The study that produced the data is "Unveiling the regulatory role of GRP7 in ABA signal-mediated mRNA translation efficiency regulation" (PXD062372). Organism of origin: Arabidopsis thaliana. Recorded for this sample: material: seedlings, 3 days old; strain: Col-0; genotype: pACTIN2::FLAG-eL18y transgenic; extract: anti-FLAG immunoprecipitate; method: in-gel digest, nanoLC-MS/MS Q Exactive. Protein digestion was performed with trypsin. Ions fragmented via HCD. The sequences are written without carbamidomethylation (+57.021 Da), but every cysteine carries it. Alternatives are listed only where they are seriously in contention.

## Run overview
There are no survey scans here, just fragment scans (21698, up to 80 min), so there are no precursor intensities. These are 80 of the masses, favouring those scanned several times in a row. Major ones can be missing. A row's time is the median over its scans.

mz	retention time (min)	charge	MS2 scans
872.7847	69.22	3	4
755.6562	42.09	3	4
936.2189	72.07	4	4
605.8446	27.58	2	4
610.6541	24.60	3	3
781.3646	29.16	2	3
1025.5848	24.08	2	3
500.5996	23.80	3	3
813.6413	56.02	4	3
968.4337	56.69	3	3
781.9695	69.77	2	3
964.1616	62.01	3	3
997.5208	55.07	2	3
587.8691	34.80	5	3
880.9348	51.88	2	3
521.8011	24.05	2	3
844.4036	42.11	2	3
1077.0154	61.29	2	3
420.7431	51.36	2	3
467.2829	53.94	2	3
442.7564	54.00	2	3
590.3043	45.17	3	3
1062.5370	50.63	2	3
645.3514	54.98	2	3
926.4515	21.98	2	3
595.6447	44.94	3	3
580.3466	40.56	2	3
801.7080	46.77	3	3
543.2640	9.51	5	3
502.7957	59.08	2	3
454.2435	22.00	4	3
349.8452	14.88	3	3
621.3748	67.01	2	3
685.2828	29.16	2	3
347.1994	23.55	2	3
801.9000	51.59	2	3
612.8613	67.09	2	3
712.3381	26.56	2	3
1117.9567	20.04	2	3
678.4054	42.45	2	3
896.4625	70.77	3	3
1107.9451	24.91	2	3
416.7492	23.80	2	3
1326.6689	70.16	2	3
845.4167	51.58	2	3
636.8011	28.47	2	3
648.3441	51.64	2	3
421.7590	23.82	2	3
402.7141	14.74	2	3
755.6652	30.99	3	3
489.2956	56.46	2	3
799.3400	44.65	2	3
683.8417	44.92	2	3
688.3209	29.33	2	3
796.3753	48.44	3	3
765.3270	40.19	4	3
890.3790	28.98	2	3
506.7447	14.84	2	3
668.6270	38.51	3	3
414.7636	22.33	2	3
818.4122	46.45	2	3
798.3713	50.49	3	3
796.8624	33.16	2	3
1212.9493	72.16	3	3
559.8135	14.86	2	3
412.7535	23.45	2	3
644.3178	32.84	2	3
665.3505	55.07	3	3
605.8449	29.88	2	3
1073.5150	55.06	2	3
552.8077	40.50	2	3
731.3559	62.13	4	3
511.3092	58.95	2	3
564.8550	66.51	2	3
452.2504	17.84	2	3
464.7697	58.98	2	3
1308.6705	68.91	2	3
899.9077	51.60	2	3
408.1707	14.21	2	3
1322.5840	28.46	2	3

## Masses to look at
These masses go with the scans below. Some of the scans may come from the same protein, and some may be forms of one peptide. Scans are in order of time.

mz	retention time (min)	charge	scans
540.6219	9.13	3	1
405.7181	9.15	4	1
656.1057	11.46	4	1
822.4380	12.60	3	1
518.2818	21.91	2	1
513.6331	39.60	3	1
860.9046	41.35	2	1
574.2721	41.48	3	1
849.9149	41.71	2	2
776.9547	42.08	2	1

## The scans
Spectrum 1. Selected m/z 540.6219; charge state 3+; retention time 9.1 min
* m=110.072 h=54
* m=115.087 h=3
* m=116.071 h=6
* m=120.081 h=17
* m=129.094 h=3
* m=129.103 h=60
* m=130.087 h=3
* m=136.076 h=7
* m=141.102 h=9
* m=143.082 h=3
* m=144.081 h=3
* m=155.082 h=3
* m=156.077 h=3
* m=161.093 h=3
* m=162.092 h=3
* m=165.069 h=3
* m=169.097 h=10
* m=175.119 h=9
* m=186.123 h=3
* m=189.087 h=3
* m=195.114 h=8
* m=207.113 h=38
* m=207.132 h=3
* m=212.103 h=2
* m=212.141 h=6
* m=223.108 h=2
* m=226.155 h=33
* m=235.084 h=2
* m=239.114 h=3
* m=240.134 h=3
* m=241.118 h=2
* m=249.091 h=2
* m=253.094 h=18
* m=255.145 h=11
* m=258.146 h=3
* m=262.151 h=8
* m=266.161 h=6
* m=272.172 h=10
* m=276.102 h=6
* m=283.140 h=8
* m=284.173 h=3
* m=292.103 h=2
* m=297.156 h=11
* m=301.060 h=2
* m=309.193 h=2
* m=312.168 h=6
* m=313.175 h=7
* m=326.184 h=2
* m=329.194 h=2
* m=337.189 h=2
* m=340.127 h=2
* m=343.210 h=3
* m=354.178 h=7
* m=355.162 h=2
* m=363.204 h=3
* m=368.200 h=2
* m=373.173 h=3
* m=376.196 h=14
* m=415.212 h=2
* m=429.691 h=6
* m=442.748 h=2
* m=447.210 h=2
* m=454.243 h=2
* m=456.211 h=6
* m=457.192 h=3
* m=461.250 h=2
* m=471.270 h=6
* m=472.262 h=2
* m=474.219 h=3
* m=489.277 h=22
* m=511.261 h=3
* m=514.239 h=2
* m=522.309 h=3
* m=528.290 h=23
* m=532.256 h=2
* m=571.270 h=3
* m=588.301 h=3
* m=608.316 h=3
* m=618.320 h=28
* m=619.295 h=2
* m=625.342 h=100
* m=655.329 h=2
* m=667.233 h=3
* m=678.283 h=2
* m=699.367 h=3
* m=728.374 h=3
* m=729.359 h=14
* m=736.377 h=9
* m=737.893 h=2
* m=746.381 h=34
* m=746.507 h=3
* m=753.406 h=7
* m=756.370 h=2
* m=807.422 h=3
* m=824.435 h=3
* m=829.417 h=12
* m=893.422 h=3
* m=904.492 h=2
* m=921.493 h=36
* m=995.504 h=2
Annotated peaks:
y1 +R 175.12
y2 +P 272.17
y3 +A 343.21
y4 +Q 471.27
y5 +G 528.29
y6 +P 625.34
y6++ 313.18
y7 +Q 753.41
y8 +A 824.44
y9 +P 921.49
y9++ 461.25
y14++ 746.38
b2 +KE 258.15
b3 +D 373.17
b4 +T 474.22
b5 +P 571.27
b6 +K 699.37
b9 +PAQ 995.50
y2-NH3 255.15
y3-NH3 326.18
y4-NH3 454.24
y5-NH3 511.26
y6-NH3 608.32
y7-NH3 736.38
y8-NH3 807.42
b2-H2O 240.13
b2-NH3 241.12
b3-H2O 355.16
b4-H2O 456.21
b4-NH3 457.19
internal QPG 283.14
internal PAQ 297.16
internal AQPG 354.18
Candidate: KEDTPKPAQPGQAPR - 99%
From: Small ribosomal subunit protein eS26x (RPS26C, Q9LYK9)

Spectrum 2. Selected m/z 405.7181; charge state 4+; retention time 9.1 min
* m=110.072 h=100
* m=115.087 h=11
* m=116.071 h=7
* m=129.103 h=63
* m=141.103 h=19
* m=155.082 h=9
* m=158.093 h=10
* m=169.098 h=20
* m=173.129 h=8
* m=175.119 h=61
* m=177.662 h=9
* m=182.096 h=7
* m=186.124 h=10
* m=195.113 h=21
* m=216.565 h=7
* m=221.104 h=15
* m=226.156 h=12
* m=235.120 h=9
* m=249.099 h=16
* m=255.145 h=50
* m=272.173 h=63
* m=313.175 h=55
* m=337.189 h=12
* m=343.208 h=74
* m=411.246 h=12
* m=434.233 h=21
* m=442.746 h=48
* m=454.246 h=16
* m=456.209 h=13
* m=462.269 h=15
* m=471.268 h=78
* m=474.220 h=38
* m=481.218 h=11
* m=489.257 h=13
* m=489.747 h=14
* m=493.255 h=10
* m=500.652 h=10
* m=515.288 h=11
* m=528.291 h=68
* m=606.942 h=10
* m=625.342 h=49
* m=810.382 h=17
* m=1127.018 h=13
The same neutral mass as scan 1, at another charge and at about the same time. Recurring here: scan 1's b4, y1, y2, y3, y4, y5, y6 and y6++.
Annotated peaks:
y1 +R 175.12
y2 +P 272.17
y3 +A 343.21
y4 +Q 471.27
y5 +G 528.29
y6 +P 625.34
y6++ 313.18
b4 474.22
b8++ 434.23
y1-NH3 158.09
y2-NH3 255.15
y4-NH3 454.25
b4-H2O 456.21
b9-H2O++ 489.26
b9-NH3++ 489.75
internal PA-CO 141.10
internal PG 155.08
internal PA 169.10
internal PK 226.16
Candidate: KEDTPKPAQPGQAPR - 99%
From: Small ribosomal subunit protein eS26x (RPS26C, Q9LYK9)

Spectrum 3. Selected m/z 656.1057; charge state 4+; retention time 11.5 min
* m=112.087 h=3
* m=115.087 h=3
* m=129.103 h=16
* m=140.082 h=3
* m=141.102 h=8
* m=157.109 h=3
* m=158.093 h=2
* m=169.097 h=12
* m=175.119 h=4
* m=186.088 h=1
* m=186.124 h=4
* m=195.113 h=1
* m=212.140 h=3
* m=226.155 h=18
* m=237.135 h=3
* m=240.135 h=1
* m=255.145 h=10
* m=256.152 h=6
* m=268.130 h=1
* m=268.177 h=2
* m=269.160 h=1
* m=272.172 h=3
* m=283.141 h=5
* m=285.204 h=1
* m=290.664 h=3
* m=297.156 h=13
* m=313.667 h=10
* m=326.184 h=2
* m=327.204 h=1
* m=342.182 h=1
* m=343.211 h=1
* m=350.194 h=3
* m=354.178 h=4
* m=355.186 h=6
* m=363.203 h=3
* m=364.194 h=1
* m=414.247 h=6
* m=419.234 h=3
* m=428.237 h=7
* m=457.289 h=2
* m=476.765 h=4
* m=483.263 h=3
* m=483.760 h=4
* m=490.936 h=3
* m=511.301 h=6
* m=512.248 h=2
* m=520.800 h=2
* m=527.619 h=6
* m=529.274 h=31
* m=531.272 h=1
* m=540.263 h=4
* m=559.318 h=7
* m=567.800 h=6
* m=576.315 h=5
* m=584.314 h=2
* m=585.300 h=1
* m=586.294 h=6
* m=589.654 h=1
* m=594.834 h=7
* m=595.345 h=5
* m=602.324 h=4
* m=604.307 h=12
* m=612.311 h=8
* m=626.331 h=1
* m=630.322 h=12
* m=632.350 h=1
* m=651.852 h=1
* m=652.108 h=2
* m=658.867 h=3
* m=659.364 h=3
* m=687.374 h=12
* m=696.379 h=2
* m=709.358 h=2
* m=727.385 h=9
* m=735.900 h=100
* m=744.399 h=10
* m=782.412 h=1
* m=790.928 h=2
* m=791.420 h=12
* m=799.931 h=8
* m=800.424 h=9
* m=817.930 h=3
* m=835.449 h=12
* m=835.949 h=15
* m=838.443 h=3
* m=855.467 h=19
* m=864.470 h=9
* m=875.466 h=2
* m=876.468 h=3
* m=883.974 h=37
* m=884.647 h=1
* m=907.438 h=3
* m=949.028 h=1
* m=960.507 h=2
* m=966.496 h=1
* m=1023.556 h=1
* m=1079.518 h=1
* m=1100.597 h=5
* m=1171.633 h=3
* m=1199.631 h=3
Relative to scan 1, this peptide measures about 1001.55 Da heavier. Shared peaks include that scan's y1, y2 and y3.
Annotated peaks:
y1 +R 175.12
y2 +P 272.17
y3 +A 343.21
y5 +PA 511.30
y5++ 256.15
y8 +GGA 696.38
y10 +PA 864.47
y12++ +PR 559.32
y13++ +A 594.83
y14++ +Q 658.87
y15++ +G 687.37
y16++ +P 735.90
y16+++ 490.94
y17++ +Q 799.93
y18++ +A 835.45
y19++ +P 883.97
y19+++ 589.65
y20+++ +K 632.35
b2 +RK 285.20
b3 +E 414.25
b4 +D 529.27
b5 +T 630.32
b6++ +P 364.19
b7 +K 855.47
b7++ 428.24
b8++ +P 476.77
b9 +A 1023.56
b10++ +Q 576.32
y1-H2O 157.11
y1-NH3 158.09
y2-NH3 255.15
y3-NH3 326.18
y12-NH3 1100.60
y13-NH3 1171.63
y17-NH3++ 791.42
y19-NH3++ 875.47
b2-NH3 268.18
b4-NH3 512.25
b5-H2O 612.31
b6-H2O 709.36
b6-H2O++ 355.19
b7-NH3 838.44
b7-H2O++ 419.23
b10-NH3++ 567.80
a5 602.32
p-NH3++++ 651.85
internal PA-CO 141.10
internal PA 169.10
internal GQ 186.09
internal PK 226.16
internal APA 240.14
internal QPG 283.14
internal PAQ 297.16
internal TPK 327.20
internal AQPG 354.18
imm R-NH3 112.09
p-NH3++++ M+1 652.11
y14++ M+1 659.36
y18++ M+1 835.95
Candidate: RKEDTPKPAQPGQAPRPAGGAPAAPR - 99%
From: Small ribosomal subunit protein eS26x (RPS26C, Q9LYK9)

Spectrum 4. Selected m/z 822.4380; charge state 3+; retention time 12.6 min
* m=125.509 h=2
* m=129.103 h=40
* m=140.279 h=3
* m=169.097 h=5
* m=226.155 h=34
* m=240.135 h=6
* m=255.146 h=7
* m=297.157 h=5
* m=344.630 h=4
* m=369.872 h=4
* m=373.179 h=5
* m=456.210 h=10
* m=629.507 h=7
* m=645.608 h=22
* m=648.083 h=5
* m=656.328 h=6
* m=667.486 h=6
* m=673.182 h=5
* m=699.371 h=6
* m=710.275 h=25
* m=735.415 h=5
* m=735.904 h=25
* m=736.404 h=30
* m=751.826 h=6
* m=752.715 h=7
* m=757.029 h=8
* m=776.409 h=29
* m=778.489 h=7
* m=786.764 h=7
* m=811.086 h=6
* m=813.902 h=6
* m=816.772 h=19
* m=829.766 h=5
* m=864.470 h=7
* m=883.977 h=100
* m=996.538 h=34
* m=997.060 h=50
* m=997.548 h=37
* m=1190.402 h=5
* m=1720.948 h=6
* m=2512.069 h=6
Relative to scan 3, this peptide measures about 156.10 Da lighter. The peaks in common include that scan's y10, y16++ and y19++. Moved by the same mass: that scan's b7 to 699.37 (b6 here).
Annotated peaks:
y10 864.47
y16++ 735.90
y19++ +PAQ 883.98
b6 699.37
y2-NH3 255.15
b2-H2O 240.14
b4-H2O 456.21
p-NH3+++ 816.77
internal PAQ 297.16
y16++ M+1 736.40
Candidate: KEDTPKPAQPGQAPRPAGGAPAAPR - 60%
From: Small ribosomal subunit protein eS26x (RPS26C, Q9LYK9), if the peptide is right

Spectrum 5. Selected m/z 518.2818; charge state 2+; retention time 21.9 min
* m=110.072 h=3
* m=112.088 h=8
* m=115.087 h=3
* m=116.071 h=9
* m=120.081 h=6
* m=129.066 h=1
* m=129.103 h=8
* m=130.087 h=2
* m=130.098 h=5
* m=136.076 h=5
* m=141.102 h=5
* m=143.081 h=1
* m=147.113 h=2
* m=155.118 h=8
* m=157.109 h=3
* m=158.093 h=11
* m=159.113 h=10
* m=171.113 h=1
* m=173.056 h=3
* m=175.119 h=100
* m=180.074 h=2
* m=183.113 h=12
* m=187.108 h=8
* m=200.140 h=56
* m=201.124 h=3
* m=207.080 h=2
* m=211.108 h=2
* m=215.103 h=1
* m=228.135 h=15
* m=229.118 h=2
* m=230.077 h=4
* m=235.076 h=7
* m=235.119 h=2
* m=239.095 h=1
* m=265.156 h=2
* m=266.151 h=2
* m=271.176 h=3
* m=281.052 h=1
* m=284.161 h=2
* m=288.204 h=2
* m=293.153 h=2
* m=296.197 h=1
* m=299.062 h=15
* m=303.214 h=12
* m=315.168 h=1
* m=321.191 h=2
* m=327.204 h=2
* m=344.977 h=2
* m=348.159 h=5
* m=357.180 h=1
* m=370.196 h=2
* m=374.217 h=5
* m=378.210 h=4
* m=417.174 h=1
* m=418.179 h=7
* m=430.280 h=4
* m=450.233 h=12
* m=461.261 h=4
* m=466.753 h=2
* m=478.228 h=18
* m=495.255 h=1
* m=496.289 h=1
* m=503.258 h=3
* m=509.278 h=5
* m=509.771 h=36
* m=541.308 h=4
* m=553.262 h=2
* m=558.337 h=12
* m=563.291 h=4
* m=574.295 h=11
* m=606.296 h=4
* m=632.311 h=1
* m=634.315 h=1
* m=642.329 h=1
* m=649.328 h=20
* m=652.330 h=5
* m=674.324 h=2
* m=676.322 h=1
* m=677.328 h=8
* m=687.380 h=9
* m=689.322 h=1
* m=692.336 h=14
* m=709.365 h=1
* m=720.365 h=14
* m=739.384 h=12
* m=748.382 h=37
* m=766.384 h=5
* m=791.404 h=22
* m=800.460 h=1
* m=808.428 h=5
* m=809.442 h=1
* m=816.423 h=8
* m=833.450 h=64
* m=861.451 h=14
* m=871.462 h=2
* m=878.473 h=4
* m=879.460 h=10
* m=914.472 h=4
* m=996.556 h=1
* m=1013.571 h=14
Annotated peaks:
y1 +R 175.12
y2 +I 288.20
y4 +AA 430.28
y5 +Q 558.34
y6 +E[+21.9819] 709.37
y7 +V 808.43
y8++ +I 461.26
b2 +NI 228.14
b3 +V 327.20
b4 +E[+21.9819] 478.23
b6 +QA 677.33
b8 +AI 861.45
y1-H2O 157.11
y1-NH3 158.09
y2-NH3 271.18
y5-NH3 541.31
y6-NH3 692.34
y7-NH3 791.40
b2-NH3 211.11
a2 200.14
a4 450.23
a6 649.33
a8 833.45
p-H2O++ 509.28
p-NH3++ 509.77
internal AA-CO 115.09
internal AA 143.08
imm R-NH3 112.09
Candidate: NIVEQAAIR with a sodium ion in place of a proton (+21.982 Da) (unlocalised) - 90%
From: Small ribosomal subunit protein eS26x (RPS26C, Q9LYK9) (or a close relative)

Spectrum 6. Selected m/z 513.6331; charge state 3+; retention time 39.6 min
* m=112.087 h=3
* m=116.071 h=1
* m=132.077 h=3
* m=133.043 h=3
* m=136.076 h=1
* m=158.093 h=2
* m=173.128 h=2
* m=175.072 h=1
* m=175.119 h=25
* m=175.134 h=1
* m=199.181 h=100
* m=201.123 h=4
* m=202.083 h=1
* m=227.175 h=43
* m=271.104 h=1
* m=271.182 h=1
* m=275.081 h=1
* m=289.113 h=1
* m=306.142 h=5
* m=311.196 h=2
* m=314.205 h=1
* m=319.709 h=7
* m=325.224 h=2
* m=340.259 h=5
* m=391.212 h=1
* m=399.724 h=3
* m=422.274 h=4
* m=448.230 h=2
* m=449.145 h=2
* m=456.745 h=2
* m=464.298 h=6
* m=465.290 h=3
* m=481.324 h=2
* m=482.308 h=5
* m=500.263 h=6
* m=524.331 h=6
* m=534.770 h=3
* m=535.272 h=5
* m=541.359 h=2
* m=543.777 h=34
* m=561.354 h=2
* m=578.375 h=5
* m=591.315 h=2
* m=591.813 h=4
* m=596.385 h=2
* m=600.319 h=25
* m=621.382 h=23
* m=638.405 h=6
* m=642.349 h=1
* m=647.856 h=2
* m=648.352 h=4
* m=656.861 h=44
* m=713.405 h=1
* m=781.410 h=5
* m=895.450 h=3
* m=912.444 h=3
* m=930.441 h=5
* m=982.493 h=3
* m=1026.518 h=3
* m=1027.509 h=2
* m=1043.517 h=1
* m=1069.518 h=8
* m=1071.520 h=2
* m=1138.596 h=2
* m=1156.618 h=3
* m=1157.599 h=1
Annotated peaks:
y1 +R 175.12
y4 +PLR 541.36
y4++ 271.18
y5 +P 638.41
y5++ 319.71
y6++ +C 399.72
y7++ +N 456.75
y8++ +S 500.26
y9++ +S 543.78
y10++ +I 600.32
y11++ +L 656.86
y12++ +I 713.41
b2 +LI 227.18
b3 +L 340.26
y1-NH3 158.09
y4-NH3 524.33
y5-NH3 621.38
y5-NH3++ 311.20
y6-NH3 781.41
y6-NH3++ 391.21
y7-NH3 895.45
y7-NH3++ 448.23
y8-NH3 982.49
y9-NH3 1069.52
y9-H2O++ 534.77
y10-H2O++ 591.32
y11-H2O++ 647.86
y11-NH3++ 648.35
a2 199.18
internal IS-CO 173.13
internal SS 175.07
internal IS 201.12
internal SN 202.08
internal SSN-H2O 271.10
internal NC 275.08
internal SSN 289.11
internal LIS 314.21
internal SSNC 449.15
internal PPLR 464.30
imm R-NH3 112.09
imm C(cam) 133.04
Candidate: LILISSNCPPLRR - 99%
From: Large ribosomal subunit protein eL30x (RPL30C, Q9LSA3) (or a close relative)

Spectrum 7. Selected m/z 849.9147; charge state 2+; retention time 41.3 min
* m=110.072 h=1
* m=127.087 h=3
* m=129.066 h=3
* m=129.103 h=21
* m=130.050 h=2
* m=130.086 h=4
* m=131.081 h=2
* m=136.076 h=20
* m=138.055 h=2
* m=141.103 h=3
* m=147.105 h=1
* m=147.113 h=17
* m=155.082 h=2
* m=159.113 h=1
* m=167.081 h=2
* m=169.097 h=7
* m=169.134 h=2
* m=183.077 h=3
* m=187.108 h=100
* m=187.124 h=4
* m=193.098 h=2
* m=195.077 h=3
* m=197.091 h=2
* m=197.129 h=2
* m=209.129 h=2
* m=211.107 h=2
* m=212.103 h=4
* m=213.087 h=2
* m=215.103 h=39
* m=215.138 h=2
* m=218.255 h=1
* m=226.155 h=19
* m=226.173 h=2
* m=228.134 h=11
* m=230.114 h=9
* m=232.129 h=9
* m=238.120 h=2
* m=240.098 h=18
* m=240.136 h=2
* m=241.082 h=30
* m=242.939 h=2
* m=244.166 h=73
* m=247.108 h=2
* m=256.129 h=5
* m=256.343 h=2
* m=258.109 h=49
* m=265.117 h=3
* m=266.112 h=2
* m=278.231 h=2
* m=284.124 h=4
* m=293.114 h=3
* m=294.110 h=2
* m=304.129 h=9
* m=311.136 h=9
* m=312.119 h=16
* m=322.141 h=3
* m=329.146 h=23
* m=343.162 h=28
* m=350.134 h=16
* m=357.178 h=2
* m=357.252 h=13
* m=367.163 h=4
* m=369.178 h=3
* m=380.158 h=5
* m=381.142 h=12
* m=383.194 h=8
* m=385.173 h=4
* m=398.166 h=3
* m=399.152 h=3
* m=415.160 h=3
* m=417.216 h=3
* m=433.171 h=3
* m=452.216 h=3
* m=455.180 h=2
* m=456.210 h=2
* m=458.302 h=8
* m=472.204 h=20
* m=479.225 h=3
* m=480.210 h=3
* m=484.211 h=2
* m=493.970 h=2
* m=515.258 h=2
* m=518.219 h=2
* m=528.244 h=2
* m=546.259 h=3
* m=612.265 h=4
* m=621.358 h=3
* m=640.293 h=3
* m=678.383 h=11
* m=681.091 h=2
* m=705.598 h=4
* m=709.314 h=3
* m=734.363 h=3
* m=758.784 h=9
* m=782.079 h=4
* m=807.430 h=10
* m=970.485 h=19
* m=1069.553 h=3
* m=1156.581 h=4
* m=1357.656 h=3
Annotated peaks:
y1 +K 147.11
y2 +P 244.17
y3 +L 357.25
y4 +T 458.30
y5 +Y 621.36
y6 +G 678.38
y7 +E 807.43
y8 +Y 970.49
y9 +V 1069.55
y10 +S 1156.58
b2 +DV 215.10
b3 +Q 343.16
b4 +E 472.20
y1-H2O 129.10
y1-NH3 130.09
y2-H2O 226.16
y13-NH3++ 734.36
b2-H2O 197.09
b4-NH3 455.18
b6-H2O 612.27
a2 187.11
internal TL-H2O 197.13
internal TL 215.14
internal VQ 228.13
internal QE-CO 230.11
internal QE-H2O 240.10
internal YT-H2O 247.11
internal QE 258.11
internal YT 265.12
internal YE 293.11
internal GYT-H2O 304.13
internal QEA-H2O 311.14
internal GYT 322.14
internal QEA 329.15
internal YEG 350.13
internal VQE 357.18
imm Y 136.08
Candidate: DVQEASVYEGYTLPK - 99%
From: Small ribosomal subunit protein eS26x (RPS26C, Q9LYK9) (or a close relative)

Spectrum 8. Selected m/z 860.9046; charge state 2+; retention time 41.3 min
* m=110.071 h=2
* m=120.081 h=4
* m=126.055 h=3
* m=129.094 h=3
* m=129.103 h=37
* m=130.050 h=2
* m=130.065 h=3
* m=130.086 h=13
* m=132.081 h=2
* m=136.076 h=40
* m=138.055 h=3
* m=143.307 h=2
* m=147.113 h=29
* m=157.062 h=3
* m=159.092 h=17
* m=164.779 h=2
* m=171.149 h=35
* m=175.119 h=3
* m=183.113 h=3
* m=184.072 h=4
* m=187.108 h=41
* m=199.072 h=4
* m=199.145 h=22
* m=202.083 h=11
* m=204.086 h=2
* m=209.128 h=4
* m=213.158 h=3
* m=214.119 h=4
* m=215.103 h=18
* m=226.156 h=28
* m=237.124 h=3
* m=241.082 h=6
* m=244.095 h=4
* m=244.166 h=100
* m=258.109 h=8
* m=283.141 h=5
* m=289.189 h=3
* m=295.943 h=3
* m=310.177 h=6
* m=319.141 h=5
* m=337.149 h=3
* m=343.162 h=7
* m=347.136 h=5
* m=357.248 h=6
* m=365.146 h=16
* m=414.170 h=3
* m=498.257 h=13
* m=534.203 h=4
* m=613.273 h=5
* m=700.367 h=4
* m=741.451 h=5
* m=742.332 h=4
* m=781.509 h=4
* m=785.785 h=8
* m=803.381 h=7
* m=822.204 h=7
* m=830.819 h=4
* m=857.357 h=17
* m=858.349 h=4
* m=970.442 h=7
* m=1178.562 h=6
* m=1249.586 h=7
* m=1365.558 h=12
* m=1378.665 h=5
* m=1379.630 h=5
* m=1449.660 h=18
Compared with scan 7, this peptide measures about 21.98 Da heavier. The peaks in common include scan 7's b2, b3, y1, y2 and y3. Shifted by that mass: scan 7's y10 to 1178.56.
Annotated peaks:
y1 +K 147.11
y2 +P 244.17
y3 +L 357.25
y10 1178.56
y11 +A 1249.59
y12 +E 1378.67
y14++ +VQ 803.38
b2 +DV 215.10
b3 +Q 343.16
y1-H2O 129.10
y1-NH3 130.09
y2-H2O 226.16
a2 187.11
internal QE 258.11
imm Y 136.08
Candidate: DVQEASVYEGYTLPK with a sodium ion in place of a proton (+21.982 Da) (unlocalised) - 90%
From: Small ribosomal subunit protein eS26x (RPS26C, Q9LYK9) (or a close relative)

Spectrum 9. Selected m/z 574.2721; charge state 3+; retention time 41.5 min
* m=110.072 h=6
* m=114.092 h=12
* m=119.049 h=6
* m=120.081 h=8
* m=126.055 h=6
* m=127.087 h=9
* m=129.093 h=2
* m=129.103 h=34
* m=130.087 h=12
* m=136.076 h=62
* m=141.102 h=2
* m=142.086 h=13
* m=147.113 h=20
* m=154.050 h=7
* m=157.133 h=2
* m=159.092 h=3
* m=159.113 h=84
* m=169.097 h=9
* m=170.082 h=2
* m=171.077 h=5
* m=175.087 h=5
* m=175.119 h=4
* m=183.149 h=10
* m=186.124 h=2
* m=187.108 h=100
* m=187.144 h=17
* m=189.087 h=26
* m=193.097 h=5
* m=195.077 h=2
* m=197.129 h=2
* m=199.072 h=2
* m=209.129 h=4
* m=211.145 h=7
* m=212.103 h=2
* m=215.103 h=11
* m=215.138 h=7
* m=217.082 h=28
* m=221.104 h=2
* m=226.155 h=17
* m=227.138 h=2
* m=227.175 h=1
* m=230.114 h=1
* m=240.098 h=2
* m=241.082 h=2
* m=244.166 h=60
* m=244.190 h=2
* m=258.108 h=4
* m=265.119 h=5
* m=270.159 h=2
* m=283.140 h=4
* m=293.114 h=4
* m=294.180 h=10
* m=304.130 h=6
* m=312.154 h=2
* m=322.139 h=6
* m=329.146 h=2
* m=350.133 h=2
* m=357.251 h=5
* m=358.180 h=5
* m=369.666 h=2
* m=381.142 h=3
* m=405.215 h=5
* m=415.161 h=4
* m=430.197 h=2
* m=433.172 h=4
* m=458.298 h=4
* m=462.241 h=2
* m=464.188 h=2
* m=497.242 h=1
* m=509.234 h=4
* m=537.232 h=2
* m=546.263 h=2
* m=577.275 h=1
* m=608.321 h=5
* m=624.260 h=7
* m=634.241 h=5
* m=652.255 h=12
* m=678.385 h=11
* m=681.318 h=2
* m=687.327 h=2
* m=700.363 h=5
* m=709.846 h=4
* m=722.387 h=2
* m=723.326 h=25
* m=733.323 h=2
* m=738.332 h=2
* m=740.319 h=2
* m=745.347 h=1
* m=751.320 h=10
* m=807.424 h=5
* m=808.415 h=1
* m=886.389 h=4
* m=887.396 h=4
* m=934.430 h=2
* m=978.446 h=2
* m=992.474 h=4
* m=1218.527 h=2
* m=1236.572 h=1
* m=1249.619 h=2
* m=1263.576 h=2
Annotated peaks: nothing assigned
Candidate: unassigned

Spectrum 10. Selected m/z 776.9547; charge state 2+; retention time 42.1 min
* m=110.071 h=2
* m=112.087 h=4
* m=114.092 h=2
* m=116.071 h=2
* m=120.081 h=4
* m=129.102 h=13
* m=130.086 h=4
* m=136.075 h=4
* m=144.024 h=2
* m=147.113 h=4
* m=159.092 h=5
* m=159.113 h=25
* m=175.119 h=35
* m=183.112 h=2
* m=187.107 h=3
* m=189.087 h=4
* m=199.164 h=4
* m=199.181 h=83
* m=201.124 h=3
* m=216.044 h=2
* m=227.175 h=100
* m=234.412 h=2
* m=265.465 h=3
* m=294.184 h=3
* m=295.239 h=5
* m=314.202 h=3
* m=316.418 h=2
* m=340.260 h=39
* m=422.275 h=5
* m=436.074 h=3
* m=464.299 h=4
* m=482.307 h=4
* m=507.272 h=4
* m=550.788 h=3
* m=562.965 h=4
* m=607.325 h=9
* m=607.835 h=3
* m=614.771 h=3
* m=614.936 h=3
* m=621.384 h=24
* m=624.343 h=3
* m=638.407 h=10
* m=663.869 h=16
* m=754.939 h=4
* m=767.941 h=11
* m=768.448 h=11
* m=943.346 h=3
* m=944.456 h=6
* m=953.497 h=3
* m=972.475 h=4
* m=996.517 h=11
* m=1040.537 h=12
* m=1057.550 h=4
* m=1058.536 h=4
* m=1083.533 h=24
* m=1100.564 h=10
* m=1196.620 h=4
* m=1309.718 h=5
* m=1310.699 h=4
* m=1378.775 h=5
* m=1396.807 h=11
Annotated peaks:
y1 +R 175.12
y5 638.41
y8++ +TNC 507.27
y9 +S 1100.56
y9++ 550.79
y10++ +I 607.33
y11++ +L 663.87
b2 +LI 227.18
b3 +L 340.26
b12 1378.78
y5-NH3 621.38
y8-NH3 996.52
y9-NH3 1083.53
y10-NH3 1196.62
y11-NH3 1309.72
a2 199.18
p-H2O++ 767.94
p-NH3++ 768.45
internal IS-H2O 183.11
internal ST 189.09
internal IS 201.12
internal PPLR 464.30
imm R-NH3 112.09
Candidate: LILISTNCPPLRR - 80%
From: Large ribosomal subunit protein eL30y (RPL30B, Q8VZ19), if the peptide is right

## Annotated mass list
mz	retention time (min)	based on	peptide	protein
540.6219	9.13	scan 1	KEDTPKPAQPGQAPR	RPS26C
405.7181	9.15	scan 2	KEDTPKPAQPGQAPR	RPS26C
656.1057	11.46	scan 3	RKEDTPKPAQPGQAPRPAGGAPAAPR	RPS26C
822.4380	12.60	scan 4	KEDTPKPAQPGQAPRPAGGAPAAPR (uncertain)	RPS26C, if the peptide is right
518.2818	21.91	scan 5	NIVEQAAIR plus a sodium ion in place of a proton (+21.982 Da), site not determined	RPS26C (or a close relative)
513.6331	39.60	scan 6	LILISSNCPPLRR	RPL30C (or a close relative)
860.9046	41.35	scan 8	DVQEASVYEGYTLPK + a sodium ion in place of a proton (+21.982 Da) (site open)	RPS26C (or a close relative)
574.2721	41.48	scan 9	unlabelled	-
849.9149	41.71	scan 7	DVQEASVYEGYTLPK	RPS26C (or a close relative)
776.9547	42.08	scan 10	LILISTNCPPLRR (uncertain)	RPL30B, if the peptide is right

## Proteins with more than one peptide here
- Scans 1, 2, 3, 5, 7 and 8: 4 peptides of Small ribosomal subunit protein eS26x (RPS26C, Q9LYK9). These scans cover residues 43-66 and 104-129 of its 130 residues. 2 of the peptides could also come from a close relative. Scan 4 may belong here too.